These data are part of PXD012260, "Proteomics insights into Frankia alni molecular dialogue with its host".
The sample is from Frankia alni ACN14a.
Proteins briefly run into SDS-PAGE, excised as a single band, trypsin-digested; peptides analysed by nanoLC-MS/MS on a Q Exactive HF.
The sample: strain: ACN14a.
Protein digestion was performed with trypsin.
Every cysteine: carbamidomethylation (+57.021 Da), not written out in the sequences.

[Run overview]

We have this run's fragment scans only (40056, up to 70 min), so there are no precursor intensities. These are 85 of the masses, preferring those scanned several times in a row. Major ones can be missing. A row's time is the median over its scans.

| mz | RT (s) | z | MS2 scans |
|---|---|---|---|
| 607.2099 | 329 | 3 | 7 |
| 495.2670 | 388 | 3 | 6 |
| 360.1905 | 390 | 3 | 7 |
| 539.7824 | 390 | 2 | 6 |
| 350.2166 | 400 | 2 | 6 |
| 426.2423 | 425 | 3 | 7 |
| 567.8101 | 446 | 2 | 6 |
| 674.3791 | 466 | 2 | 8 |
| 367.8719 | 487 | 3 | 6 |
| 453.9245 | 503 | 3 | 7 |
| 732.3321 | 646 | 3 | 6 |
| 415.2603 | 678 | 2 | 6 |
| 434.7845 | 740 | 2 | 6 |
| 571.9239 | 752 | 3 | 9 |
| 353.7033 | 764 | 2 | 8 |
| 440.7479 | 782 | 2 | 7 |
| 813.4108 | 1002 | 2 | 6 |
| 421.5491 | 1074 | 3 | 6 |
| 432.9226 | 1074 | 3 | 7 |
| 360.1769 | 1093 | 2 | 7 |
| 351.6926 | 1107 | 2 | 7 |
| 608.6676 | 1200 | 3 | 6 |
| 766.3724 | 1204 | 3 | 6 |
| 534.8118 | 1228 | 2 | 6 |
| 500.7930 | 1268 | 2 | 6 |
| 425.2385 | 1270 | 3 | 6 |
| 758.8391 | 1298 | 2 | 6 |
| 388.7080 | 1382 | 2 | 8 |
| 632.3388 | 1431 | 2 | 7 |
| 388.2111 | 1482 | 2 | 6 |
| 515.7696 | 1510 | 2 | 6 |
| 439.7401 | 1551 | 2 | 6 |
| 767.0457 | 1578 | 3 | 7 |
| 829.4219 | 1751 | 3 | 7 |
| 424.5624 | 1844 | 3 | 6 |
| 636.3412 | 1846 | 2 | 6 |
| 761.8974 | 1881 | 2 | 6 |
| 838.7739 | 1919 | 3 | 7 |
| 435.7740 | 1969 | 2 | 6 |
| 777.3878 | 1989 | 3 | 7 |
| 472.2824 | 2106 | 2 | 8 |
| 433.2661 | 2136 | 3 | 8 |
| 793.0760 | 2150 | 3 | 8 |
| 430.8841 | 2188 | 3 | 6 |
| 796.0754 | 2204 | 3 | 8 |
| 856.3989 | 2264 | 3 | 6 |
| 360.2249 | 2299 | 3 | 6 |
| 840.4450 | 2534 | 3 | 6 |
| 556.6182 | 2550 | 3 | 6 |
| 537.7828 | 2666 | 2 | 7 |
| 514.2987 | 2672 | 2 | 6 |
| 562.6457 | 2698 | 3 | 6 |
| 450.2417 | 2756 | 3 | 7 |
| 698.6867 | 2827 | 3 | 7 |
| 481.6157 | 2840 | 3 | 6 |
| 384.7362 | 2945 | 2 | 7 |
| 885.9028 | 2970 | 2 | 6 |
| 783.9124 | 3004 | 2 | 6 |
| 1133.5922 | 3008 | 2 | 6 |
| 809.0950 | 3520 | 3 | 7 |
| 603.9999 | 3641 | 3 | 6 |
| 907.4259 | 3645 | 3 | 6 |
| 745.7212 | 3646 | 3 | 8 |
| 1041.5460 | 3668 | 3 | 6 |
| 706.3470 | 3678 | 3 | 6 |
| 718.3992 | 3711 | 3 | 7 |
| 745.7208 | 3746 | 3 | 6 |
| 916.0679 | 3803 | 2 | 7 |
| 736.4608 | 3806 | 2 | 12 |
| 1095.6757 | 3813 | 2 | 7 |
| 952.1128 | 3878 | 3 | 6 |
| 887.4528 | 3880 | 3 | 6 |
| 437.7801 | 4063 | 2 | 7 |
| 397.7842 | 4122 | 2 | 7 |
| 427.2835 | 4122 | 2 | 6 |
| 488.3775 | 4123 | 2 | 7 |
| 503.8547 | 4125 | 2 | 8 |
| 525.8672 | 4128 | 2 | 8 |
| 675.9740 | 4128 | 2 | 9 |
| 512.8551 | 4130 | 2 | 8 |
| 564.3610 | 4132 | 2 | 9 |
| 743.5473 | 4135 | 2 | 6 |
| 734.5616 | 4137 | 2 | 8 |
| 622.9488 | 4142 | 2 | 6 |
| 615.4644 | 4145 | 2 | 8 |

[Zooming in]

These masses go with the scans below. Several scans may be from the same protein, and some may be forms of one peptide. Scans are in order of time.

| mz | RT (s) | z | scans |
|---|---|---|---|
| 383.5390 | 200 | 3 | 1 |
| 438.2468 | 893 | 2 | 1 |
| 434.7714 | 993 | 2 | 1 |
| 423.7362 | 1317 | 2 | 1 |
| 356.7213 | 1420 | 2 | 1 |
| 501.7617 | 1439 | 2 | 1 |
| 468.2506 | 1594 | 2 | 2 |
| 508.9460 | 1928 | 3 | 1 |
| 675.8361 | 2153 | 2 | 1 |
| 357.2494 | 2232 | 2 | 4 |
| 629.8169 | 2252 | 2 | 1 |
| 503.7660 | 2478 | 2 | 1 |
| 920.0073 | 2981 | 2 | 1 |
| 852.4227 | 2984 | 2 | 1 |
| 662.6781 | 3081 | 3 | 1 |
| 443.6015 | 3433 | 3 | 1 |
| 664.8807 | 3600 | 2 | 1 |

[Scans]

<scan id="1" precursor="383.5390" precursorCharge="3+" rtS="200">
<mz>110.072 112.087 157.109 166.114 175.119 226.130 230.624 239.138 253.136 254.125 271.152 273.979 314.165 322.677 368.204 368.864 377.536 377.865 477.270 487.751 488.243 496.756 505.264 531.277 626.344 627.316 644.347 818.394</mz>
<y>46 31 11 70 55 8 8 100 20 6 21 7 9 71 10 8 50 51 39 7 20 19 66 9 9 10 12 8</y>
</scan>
Assigned peaks: y5^2+ = 322.68 | y2^2+ = 166.11 | b4 = 505.26 | y1 = 175.12 | prec-17^3+ = 377.87 | prec-18^3+ = 377.54 | imm. H = 110.07 | a4 = 477.27 | imm. R-17 = 112.09 | b2 = 271.15 | b4^2+ = 253.14 | y8^2+ = 496.76 | y5 = 644.35 | y1-18 = 157.11 | y5-17 = 627.32 | b3 = 368.20 | y5-17^2+ = 314.17 | y5-18 = 626.34 | b7 = 818.39 | b8^2+ = 487.75 | b2-17 = 254.13
Candidate: RNPHPTDRR
Conf.: very strong

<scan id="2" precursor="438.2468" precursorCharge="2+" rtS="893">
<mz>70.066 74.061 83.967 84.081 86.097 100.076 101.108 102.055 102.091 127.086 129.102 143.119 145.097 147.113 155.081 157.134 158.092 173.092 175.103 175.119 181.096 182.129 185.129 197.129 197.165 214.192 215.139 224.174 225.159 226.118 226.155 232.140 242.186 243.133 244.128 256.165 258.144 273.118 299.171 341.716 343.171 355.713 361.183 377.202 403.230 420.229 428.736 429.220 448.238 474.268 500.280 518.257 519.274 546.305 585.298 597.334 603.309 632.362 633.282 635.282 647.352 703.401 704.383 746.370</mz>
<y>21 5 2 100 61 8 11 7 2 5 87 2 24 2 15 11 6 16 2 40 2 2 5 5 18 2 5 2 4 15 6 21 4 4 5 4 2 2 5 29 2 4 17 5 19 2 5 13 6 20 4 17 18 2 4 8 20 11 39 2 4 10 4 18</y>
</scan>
Assigned peaks: imm. K-17 = 84.08 | y1-18 = 129.10 | imm. L/I = 86.10 | a2 = 145.10 | y5 = 519.27 | b2 = 173.09 | b2-18 = 155.08 | b3-18 = 226.12 | y6 = 632.36 | imm. K = 101.11 | y7 = 703.40 | imm. E = 102.06 | y4 = 448.24 | y3 = 377.20 | b3 = 244.13 | imm. T = 74.06 | internal-ALA = 256.17 | y1 = 147.11 | y2-18 = 258.14
Candidate: ATALAATEK
Conf.: very strong
Likely also present: PKKDGAIEIEGR (3+), giving y1 = 175.12 | b2 = 226.16 | y2 = 232.14 | y3 = 361.18 | y4 = 474.27 | b6 = 597.33 | y5 = 603.31

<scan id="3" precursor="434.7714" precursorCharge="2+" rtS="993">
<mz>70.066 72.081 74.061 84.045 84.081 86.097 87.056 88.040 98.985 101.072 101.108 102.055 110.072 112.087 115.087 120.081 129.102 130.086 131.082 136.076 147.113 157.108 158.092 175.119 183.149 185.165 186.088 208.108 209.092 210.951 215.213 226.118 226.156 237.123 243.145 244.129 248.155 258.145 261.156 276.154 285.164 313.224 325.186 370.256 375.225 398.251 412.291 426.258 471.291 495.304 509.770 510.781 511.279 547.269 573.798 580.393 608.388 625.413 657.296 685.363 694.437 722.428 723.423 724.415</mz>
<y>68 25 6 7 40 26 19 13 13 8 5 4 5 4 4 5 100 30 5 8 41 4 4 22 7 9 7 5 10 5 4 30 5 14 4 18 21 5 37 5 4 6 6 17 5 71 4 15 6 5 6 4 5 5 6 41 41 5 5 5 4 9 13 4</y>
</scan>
Assigned peaks: y1-18 = 129.10 | b4 = 398.25 | imm. P = 70.07 | y1 = 147.11 | b6 = 608.39 | a6 = 580.39 | imm. K-17 = 84.08 | y2 = 261.16 | y1-17 = 130.09 | imm. L/I = 86.10 | b5^2+ = 248.16 | imm. N = 87.06 | y2-17 = 244.13 | a4 = 370.26 | prec-17^2+ = 426.26 | b7 = 722.43 | y4 = 471.29 | internal-PLN = 325.19 | imm. K = 101.11 | b5 = 495.30 | a7 = 694.44 | y2-18 = 243.15 | imm. R-17 = 112.09 | b3 = 285.16
Candidate: RGALPLNK
Conf.: very strong
Likely also present: KALVDNDGDVEK (3+), giving y2 = 276.15 | b3 = 313.22 | y3 = 375.23 | b4 = 412.29 | y5 = 547.27

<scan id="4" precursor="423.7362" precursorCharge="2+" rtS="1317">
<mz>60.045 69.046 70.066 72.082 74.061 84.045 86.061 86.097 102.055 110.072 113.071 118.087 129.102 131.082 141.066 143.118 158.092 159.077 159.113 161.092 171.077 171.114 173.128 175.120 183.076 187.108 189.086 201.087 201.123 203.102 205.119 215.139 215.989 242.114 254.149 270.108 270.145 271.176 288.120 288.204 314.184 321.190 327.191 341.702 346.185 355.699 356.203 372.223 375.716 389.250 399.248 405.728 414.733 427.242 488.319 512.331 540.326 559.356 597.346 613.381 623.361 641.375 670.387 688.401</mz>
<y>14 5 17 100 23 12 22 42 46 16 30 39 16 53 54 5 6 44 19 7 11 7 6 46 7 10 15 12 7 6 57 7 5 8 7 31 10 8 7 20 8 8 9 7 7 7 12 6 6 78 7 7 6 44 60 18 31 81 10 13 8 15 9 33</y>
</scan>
Assigned peaks: imm. V = 72.08 | y5 = 559.36 | y3 = 389.25 | y4 = 488.32 | b2-18 = 141.07 | a2 = 131.08 | y1 = 175.12 | imm. E = 102.06 | b2 = 159.08 | imm. L/I = 86.10 | y6 = 688.40 | b3-18 = 270.11 | imm. T = 74.06 | y2 = 288.20 | internal-EA = 201.09 | imm. E-18 = 84.05 | y6-18 = 670.39 | y2-17 = 271.18 | internal-EA-18 = 183.08 | internal-TL = 215.14 | internal-VT = 201.12 | b3 = 288.12 | internal-AV = 171.11 | internal-VT-28 = 173.13 | y3-17 = 372.22 | prec-18^2+ = 414.73 | y1-17 = 158.09 | internal-AV-28 = 143.12
Candidate: GTEAVTLR
Conf.: very strong

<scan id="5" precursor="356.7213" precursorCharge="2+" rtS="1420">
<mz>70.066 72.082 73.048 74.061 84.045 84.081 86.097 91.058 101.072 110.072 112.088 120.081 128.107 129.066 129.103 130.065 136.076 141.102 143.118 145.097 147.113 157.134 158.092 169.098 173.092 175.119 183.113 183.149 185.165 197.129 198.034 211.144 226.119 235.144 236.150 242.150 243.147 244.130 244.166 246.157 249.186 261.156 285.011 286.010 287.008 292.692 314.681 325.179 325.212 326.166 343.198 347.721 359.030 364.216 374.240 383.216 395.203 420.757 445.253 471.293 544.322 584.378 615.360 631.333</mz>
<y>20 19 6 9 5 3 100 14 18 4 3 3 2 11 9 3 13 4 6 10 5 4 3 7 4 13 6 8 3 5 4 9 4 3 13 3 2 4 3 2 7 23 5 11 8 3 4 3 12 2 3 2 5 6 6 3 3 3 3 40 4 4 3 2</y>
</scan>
Relative to scan 3, this peptide measures about 156.10 Da lighter. The peaks in common include scan 3's y1, y2 and y4. Moved by the same mass: that scan's b3 to 129.07 (b2 here), b4 to 242.15 (b3 here).
Assigned peaks: imm. L/I = 86.10 | y4 = 471.29 | y2 = 261.16 | imm. P = 70.07 | a2 = 101.07 | y4^2+ = 236.15 | b2 = 129.07 | y1-18 = 129.10 | internal-LP = 211.14 | internal-LP-28 = 183.15 | y3 = 374.24 | y1 = 147.11 | y5 = 584.38 | y2-17 = 244.13 | imm. K-17 = 84.08 | y5^2+ = 292.69 | b3 = 242.15 | y2-18 = 243.15 | prec-18^2+ = 347.72
Candidate: GALPLNK
Conf.: very strong

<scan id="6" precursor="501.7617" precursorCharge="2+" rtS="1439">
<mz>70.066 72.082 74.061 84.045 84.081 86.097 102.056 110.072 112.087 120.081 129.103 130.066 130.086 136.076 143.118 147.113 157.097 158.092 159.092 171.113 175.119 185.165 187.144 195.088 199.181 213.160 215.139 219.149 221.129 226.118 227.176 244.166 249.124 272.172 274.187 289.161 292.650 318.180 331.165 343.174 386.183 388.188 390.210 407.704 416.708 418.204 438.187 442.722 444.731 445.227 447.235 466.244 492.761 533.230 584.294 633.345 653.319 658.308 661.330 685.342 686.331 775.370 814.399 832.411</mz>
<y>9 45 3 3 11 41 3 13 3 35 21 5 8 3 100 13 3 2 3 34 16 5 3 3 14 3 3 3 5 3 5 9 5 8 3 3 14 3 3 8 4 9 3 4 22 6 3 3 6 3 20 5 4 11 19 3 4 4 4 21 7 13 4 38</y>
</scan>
Assigned peaks: a2 = 143.12 | imm. V = 72.08 | y7 = 832.41 | imm. F = 120.08 | b2 = 171.11 | y7^2+ = 416.71 | y6 = 685.34 | y1-18 = 129.10 | y4 = 447.24 | y5 = 584.29 | y5^2+ = 292.65 | y1 = 147.11 | imm. H = 110.07 | imm. K-17 = 84.08 | y6^2+ = 343.17 | y1-17 = 130.09 | y8^2+ = 466.24 | internal-FT-28 = 221.13 | internal-FT = 249.12 | y7-18 = 814.40 | prec-18^2+ = 492.76 | y7-18^2+ = 407.70 | internal-FTH = 386.18 | imm. W = 159.09 | imm. T = 74.06 | y3 = 390.21 | b3 = 318.18 | internal-HG = 195.09 | internal-HGGW = 438.19
Candidate: AVFTHGGWK
Conf.: very strong

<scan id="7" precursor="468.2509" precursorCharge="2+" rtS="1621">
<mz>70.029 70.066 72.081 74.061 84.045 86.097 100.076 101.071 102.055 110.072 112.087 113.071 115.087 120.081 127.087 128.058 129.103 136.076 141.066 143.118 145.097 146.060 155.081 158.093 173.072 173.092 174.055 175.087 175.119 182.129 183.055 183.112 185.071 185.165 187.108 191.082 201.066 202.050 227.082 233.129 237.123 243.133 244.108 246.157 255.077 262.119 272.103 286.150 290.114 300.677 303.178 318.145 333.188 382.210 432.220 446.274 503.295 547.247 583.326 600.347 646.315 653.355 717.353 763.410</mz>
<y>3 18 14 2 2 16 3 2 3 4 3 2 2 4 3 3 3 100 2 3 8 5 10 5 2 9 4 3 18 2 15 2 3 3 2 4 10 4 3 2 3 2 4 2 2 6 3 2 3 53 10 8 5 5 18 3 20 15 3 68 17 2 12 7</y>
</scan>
Assigned peaks: imm. Y = 136.08 | y6 = 600.35 | y6^2+ = 300.68 | y5 = 503.30 | y1 = 175.12 | imm. P = 70.07 | imm. L/I = 86.10 | b2-18 = 155.08 | b2 = 173.09 | b3-18 = 318.15 | a2 = 145.10 | y7 = 763.41 | y7^2+ = 382.21 | y1-17 = 158.09 | y3 = 333.19 | y4 = 446.27 | imm. R-17 = 112.09 | y6-17 = 583.33 | y2 = 246.16 | imm. T = 74.06
Candidate: ATYPGLSAR
Conf.: very strong

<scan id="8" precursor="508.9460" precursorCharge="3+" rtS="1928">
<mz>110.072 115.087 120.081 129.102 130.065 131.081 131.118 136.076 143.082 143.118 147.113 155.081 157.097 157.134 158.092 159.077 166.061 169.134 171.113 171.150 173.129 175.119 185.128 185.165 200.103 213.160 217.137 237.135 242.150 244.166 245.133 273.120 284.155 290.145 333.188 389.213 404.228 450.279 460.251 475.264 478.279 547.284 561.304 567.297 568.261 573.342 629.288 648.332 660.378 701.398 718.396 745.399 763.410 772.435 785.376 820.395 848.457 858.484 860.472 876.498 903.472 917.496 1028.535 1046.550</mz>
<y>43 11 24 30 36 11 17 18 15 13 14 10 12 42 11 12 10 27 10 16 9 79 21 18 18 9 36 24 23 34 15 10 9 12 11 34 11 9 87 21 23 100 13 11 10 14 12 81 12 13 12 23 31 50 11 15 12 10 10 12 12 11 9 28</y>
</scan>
Assigned peaks: y5 = 547.28 | y4 = 460.25 | y6 = 648.33 | y1 = 175.12 | imm. H = 110.07 | y3 = 389.21 | b7 = 763.41 | y10 = 1046.55 | internal-VH = 237.14 | b7-18 = 745.40 | b4 = 478.28 | b2 = 242.15 | internal-AV-28 = 143.12 | y2 = 290.15 | internal-SA = 159.08 | b8 = 876.50 | y8 = 848.46 | y1-17 = 158.09 | internal-SA-28 = 131.08 | y2-17 = 273.12 | internal-AV = 171.11 | b8-18 = 858.48 | y10-18 = 1028.54
Candidate: LQVHPTSITSAVDR selected as M+1
Conf.: very strong

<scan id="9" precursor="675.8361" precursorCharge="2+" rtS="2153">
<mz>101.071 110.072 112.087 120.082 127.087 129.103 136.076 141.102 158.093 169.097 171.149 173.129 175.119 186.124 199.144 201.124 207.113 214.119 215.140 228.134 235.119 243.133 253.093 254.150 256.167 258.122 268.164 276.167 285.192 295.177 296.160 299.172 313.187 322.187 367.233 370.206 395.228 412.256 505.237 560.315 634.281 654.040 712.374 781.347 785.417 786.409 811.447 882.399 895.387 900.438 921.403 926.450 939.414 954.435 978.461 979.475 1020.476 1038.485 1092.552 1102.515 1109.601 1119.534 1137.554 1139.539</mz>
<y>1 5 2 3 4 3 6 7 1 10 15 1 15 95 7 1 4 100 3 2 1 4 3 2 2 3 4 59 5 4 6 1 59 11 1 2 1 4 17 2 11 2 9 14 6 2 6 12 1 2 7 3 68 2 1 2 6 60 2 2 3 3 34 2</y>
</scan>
Assigned peaks: b2 = 214.12 | a2 = 186.12 | y9 = 939.41 | y10 = 1038.49 | y2 = 276.17 | b3 = 313.19 | y11 = 1137.55 | y5 = 505.24 | y1 = 175.12 | internal-VV-28 = 171.15 | y7 = 781.35 | y8 = 882.40 | y6 = 634.28 | internal-VV = 199.14 | y9-18 = 921.40 | y10-18 = 1020.48 | b3-17 = 296.16 | a3 = 285.19 | b3-18 = 295.18 | b4 = 412.26 | imm. F = 120.08 | y11-18 = 1119.53 | imm. R-17 = 112.09 | internal-VVG = 256.17 | y1-17 = 158.09 | b4-17 = 395.23
Candidate: NVVVGTFEGGDTR
Conf.: very strong

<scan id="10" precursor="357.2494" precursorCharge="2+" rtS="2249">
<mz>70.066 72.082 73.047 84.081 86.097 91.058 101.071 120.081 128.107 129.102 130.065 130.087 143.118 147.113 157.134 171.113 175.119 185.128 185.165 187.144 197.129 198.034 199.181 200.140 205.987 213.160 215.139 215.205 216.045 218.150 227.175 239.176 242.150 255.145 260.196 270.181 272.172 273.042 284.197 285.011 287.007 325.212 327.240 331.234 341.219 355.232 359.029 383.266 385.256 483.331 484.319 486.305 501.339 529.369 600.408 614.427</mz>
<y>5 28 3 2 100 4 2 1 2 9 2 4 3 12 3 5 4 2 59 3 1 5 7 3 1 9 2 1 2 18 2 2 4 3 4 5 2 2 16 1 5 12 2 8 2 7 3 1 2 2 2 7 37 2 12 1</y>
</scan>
Assigned peaks: imm. L/I = 86.10 | a2 = 185.17 | y5 = 501.34 | imm. V = 72.08 | y2 = 218.15 | internal-GLL = 284.20 | y6 = 600.41 | y1 = 147.11 | b2 = 213.16 | y1-18 = 129.10 | y3 = 331.23 | internal-GLLA = 355.23 | internal-LL-28 = 199.18 | internal-GL = 171.11 | b3 = 270.18 | y1-17 = 130.09 | internal-LA-28 = 157.13 | y2-18 = 200.14 | internal-GL-28 = 143.12 | internal-LA = 185.13 | imm. K-17 = 84.08 | internal-LL = 227.18 | b4 = 383.27
Candidate: LVGLLAK
Conf.: very strong

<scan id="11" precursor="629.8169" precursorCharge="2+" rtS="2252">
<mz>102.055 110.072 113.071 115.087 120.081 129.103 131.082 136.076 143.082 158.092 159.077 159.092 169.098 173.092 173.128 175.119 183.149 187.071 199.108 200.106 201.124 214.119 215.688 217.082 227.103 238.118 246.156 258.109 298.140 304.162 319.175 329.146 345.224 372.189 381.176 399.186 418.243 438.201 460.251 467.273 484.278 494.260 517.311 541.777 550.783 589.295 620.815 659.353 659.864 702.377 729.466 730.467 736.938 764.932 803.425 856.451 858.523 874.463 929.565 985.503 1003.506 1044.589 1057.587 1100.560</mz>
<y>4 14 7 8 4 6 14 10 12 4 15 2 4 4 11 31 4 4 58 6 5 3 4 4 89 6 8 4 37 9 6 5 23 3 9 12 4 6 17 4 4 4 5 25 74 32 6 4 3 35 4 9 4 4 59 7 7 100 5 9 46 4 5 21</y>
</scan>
Assigned peaks: y8 = 874.46 | internal-PE = 227.10 | y10^2+ = 550.78 | y7 = 803.43 | internal-TP = 199.11 | y9 = 1003.51 | internal-PEA = 298.14 | y6 = 702.38 | y5 = 589.30 | y1 = 175.12 | y10-18^2+ = 541.78 | y3 = 345.22 | y10 = 1100.56 | y4 = 460.25 | b2 = 159.08 | a2 = 131.08 | internal-TPEA = 399.19 | y9-18 = 985.50 | y2 = 246.16 | y8-18 = 856.45 | b3-18 = 238.12 | prec-18^2+ = 620.82 | b5-18 = 438.20 | internal-AT = 173.09 | imm. E = 102.06 | y1-17 = 158.09
Candidate: GTPEATLEDVAR
Conf.: very strong

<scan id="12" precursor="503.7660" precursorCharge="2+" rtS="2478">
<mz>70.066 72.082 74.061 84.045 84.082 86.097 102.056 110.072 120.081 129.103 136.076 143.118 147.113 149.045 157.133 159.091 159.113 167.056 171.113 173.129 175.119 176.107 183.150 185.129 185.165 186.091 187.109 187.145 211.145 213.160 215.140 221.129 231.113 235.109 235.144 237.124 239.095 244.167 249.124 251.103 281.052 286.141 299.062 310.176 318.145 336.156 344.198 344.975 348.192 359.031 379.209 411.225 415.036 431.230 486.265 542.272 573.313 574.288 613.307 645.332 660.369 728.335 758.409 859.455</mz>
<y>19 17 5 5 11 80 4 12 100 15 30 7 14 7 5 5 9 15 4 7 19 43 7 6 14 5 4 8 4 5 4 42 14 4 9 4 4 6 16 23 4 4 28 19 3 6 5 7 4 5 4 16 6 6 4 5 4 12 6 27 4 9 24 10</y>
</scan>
Assigned peaks: imm. F = 120.08 | imm. L/I = 86.10 | a2 = 221.13 | imm. Y = 136.08 | y5 = 645.33 | y6 = 758.41 | y2 = 310.18 | b2 = 249.12 | y3 = 411.23 | y1-18 = 129.10 | y1 = 147.11 | b2-18 = 231.11 | y4 = 574.29 | imm. K-17 = 84.08 | y7 = 859.46 | internal-TI-28 = 187.15 | internal-AYT = 336.16 | internal-IA = 185.13 | imm. T = 74.06 | internal-IA-28 = 157.13 | b3-18 = 344.20 | internal-TI = 215.14 | internal-AY = 235.11 | internal-IAY = 348.19 | internal-AYT-18 = 318.15
Candidate: FTIAYTYK
Conf.: very strong

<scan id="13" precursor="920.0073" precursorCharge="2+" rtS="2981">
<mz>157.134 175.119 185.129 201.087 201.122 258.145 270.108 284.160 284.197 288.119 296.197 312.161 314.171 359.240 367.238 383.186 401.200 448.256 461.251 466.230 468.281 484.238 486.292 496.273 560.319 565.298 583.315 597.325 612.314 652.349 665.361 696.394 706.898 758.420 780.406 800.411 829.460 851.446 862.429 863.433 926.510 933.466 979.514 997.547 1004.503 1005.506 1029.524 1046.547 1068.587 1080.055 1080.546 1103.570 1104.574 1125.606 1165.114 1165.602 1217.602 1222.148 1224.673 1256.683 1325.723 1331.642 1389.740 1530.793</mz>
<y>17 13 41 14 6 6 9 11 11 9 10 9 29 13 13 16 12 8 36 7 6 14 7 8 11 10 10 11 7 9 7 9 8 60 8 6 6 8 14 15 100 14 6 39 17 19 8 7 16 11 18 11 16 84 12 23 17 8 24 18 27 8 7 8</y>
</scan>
Assigned peaks: y8 = 926.51 | y11 = 1125.61 | y6 = 758.42 | b2 = 185.13 | y9 = 997.55 | y3 = 461.25 | b3 = 314.17 | y13 = 1325.72 | y12 = 1224.67 | a2 = 157.13 | y10 = 1068.59 | internal-AE = 201.09 | b4 = 401.20 | y4 = 560.32 | b6-18 = 597.33 | b7-18 = 696.39 | internal-PAPTVW = 652.35 | internal-AES-18 = 270.11 | internal-AES = 288.12 | b5-18 = 496.27 | internal-PTVWQ = 612.31 | y7 = 829.46 | internal-SL = 201.12 | y2-17 = 258.15
Candidate: IAESLTVGAAPAPTVWQK
Conf.: very strong

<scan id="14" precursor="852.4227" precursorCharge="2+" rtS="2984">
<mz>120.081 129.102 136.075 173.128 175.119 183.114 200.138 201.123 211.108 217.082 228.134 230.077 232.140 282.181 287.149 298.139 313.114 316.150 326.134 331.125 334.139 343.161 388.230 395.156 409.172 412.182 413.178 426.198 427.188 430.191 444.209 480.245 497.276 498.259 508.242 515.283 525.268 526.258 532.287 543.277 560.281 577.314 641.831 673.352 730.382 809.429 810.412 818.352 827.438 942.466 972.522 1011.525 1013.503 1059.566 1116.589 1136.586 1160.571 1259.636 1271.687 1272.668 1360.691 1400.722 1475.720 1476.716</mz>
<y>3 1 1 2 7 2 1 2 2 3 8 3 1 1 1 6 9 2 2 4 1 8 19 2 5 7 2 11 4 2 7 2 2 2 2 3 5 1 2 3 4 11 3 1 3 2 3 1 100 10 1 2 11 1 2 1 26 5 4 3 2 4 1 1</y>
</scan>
Assigned peaks: y9 = 827.44 | y12 = 1160.57 | y4 = 388.23 | b4-18 = 426.20 | y11 = 1013.50 | y10 = 942.47 | internal-NDT-18 = 313.11 | b3 = 343.16 | b2 = 228.13 | y1 = 175.12 | b4 = 444.21 | internal-DTV-18 = 298.14 | y13 = 1259.64 | b5-18 = 525.27 | y6 = 560.28 | internal-NDT = 331.13 | internal-ND = 230.08 | internal-DT = 217.08 | y9-17 = 810.41 | b5 = 543.28 | imm. F = 120.08 | y8 = 730.38 | a5 = 515.28 | internal-NDTV = 430.19 | y9-18 = 809.43 | b2-17 = 211.11 | internal-TV-18 = 183.11 | internal-TV = 201.12 | y14 = 1360.69 | internal-DTV = 316.15 | internal-TV-28 = 173.13 | b3-17 = 326.13 | y15 M+1 = 1476.72 | y15 = 1475.72 | a2 = 200.14 | internal-FAD = 334.14
Candidate: LNDTVFADPGLGDGGVR selected as M+1
Conf.: very strong

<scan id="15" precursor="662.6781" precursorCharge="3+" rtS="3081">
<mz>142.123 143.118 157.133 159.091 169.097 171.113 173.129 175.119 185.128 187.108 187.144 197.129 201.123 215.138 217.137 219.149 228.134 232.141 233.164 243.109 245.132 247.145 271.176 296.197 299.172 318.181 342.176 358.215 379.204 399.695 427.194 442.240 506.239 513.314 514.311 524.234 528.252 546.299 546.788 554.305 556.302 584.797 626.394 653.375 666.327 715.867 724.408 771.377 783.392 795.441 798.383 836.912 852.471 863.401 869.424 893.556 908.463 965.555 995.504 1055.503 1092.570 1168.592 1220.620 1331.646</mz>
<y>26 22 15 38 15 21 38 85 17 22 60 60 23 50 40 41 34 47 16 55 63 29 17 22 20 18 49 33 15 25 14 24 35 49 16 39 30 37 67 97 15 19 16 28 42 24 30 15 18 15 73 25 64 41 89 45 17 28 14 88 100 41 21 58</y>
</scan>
Assigned peaks: y8 = 869.42 | y9 = 1055.50 | y1 = 175.12 | y7 = 798.38 | a2 = 187.14 | b2-18 = 197.13 | y11 = 1331.65 | b2 = 215.14 | internal-VNQ = 342.18 | y11^2+ = 666.33 | y10 = 1168.59 | imm. W = 159.09 | y5 = 546.30 | y9^2+ = 528.25 | y7^2+ = 399.70 | y14^2+ = 836.91 | y12^2+ = 715.87 | b3-18 = 296.20 | y10^2+ = 584.80 | y13-17^2+ = 771.38 | b5 = 556.30
Candidate: ITVNQVYLWAHDNASVR
Conf.: very strong

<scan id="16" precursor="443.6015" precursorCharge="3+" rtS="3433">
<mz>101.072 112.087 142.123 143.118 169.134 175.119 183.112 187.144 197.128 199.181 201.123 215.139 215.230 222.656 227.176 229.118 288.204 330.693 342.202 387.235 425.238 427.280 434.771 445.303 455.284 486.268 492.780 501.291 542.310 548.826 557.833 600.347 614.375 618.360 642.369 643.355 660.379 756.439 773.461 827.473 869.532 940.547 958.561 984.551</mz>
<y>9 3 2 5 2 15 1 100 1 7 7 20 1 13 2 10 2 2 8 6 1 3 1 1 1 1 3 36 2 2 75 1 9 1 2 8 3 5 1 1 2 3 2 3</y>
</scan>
Assigned peaks: a2 = 187.14 | y9^2+ = 557.83 | y8^2+ = 501.29 | b2 = 215.14 | y1 = 175.12 | y3^2+ = 222.66 | internal-ID = 229.12 | y10^2+ = 614.38 | internal-LID = 342.20 | y5-17 = 643.36 | internal-LI-28 = 199.18 | internal-ID-28 = 201.12 | y6^2+ = 387.24 | y6-17 = 756.44 | y5 = 660.38 | y8-17 = 984.55 | imm. R-17 = 112.09 | y8-17^2+ = 492.78 | y3-17 = 427.28 | internal-LI = 227.18 | y5^2+ = 330.69 | y4-17 = 542.31 | y9-18^2+ = 548.83 | y5-18 = 642.37 | b4-18 = 425.24 | y7-18^2+ = 434.77 | internal-LIDL = 455.28 | y6 = 773.46 | internal-TDLR = 486.27 | b2-18 = 197.13
Candidate: TLIDLLTDLRR
Conf.: very strong

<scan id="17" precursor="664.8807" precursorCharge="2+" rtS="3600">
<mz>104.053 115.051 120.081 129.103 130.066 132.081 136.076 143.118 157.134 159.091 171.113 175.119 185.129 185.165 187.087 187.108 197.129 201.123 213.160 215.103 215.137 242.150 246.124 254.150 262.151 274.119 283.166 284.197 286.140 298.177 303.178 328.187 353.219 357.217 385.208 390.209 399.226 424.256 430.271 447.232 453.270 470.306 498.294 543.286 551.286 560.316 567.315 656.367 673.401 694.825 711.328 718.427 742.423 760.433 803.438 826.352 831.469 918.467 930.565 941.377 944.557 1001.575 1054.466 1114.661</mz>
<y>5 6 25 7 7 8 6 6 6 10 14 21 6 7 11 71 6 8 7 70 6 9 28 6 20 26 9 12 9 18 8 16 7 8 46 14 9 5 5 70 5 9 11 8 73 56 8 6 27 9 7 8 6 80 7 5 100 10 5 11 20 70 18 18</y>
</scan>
Assigned peaks: y9 = 831.47 | y8 = 760.43 | a2 = 187.11 | y11 = 1001.58 | y5 = 447.23 | b2 = 215.10 | y6 = 560.32 | b4 = 385.21 | y7 = 673.40 | y10 = 944.56 | y12 = 1114.66 | b3 = 328.19 | y4 = 390.21 | internal-LG = 171.11 | internal-LGL = 284.20 | b5 = 498.29 | internal-GLA = 242.15 | y6-17 = 543.29 | y3 = 303.18 | internal-SL = 201.12 | a4 = 357.22 | internal-VL-28 = 185.17 | internal-VL = 213.16 | y8-18 = 742.42 | b7 = 656.37 | internal-LA-28 = 157.13 | internal-LG-28 = 143.12 | internal-LA = 185.13
Candidate: DVLGLASLLGSGRA
Conf.: very strong

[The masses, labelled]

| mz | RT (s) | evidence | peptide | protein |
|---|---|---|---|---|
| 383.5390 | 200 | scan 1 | RNPHPTDRR | MarR-family transcriptional regulator (Q0RDH3) |
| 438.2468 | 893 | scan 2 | ATALAATEK | MarR-family transcriptional regulator (Q0RDH3) |
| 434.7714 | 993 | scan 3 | RGALPLNK | MarR-family transcriptional regulator (Q0RDH3) |
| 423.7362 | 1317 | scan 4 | GTEAVTLR | Low molecular weight antigen MTB12-like C-terminal domain-containing protein (Q0RR36) |
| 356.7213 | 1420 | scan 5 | GALPLNK | MarR-family transcriptional regulator (Q0RDH3) |
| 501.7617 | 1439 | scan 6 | AVFTHGGWK | Low molecular weight antigen MTB12-like C-terminal domain-containing protein (Q0RR36) |
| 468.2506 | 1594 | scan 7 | ATYPGLSAR | Low molecular weight antigen MTB12-like C-terminal domain-containing protein (Q0RR36) |
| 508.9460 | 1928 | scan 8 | LQVHPTSITSAVDR selected as M+1 | MarR-family transcriptional regulator (Q0RDH3) |
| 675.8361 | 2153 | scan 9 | NVVVGTFEGGDTR | Low molecular weight antigen MTB12-like C-terminal domain-containing protein (Q0RR36) |
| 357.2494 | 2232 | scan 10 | LVGLLAK | Low molecular weight antigen MTB12-like C-terminal domain-containing protein (Q0RR36) |
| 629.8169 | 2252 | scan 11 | GTPEATLEDVAR | Low molecular weight antigen MTB12-like C-terminal domain-containing protein (Q0RR36) |
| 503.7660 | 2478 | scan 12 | FTIAYTYK | Low molecular weight antigen MTB12-like C-terminal domain-containing protein (Q0RR36) |
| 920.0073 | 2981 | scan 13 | IAESLTVGAAPAPTVWQK | Low molecular weight antigen MTB12-like C-terminal domain-containing protein (Q0RR36) |
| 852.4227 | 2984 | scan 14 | LNDTVFADPGLGDGGVR selected as M+1 | MarR-family transcriptional regulator (Q0RDH3) |
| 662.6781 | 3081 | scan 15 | ITVNQVYLWAHDNASVR | Low molecular weight antigen MTB12-like C-terminal domain-containing protein (Q0RR36) |
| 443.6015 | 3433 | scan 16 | TLIDLLTDLRR | MarR-family transcriptional regulator (Q0RDH3) |
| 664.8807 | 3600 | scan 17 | DVLGLASLLGSGRA | Low molecular weight antigen MTB12-like C-terminal domain-containing protein (Q0RR36) |

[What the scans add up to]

- Scans 1, 2, 3, 5, 8, 14 and 16: 7 peptides of MarR-family transcriptional regulator (FRAAL5864, Q0RDH3). These scans cover residues 73-80, 85-98, 107-115 and 127-163 of its 168 residues.
- Scans 4, 6, 7, 9, 10, 11, 12, 13, 15 and 17: 10 peptides of Low molecular weight antigen MTB12-like C-terminal domain-containing protein (FRAAL1327, Q0RR36). These scans cover residues 118-130, 138-149, 167-174, 219-236, 270-276, 279-312, 324-332 and 340-353 of its 353 residues.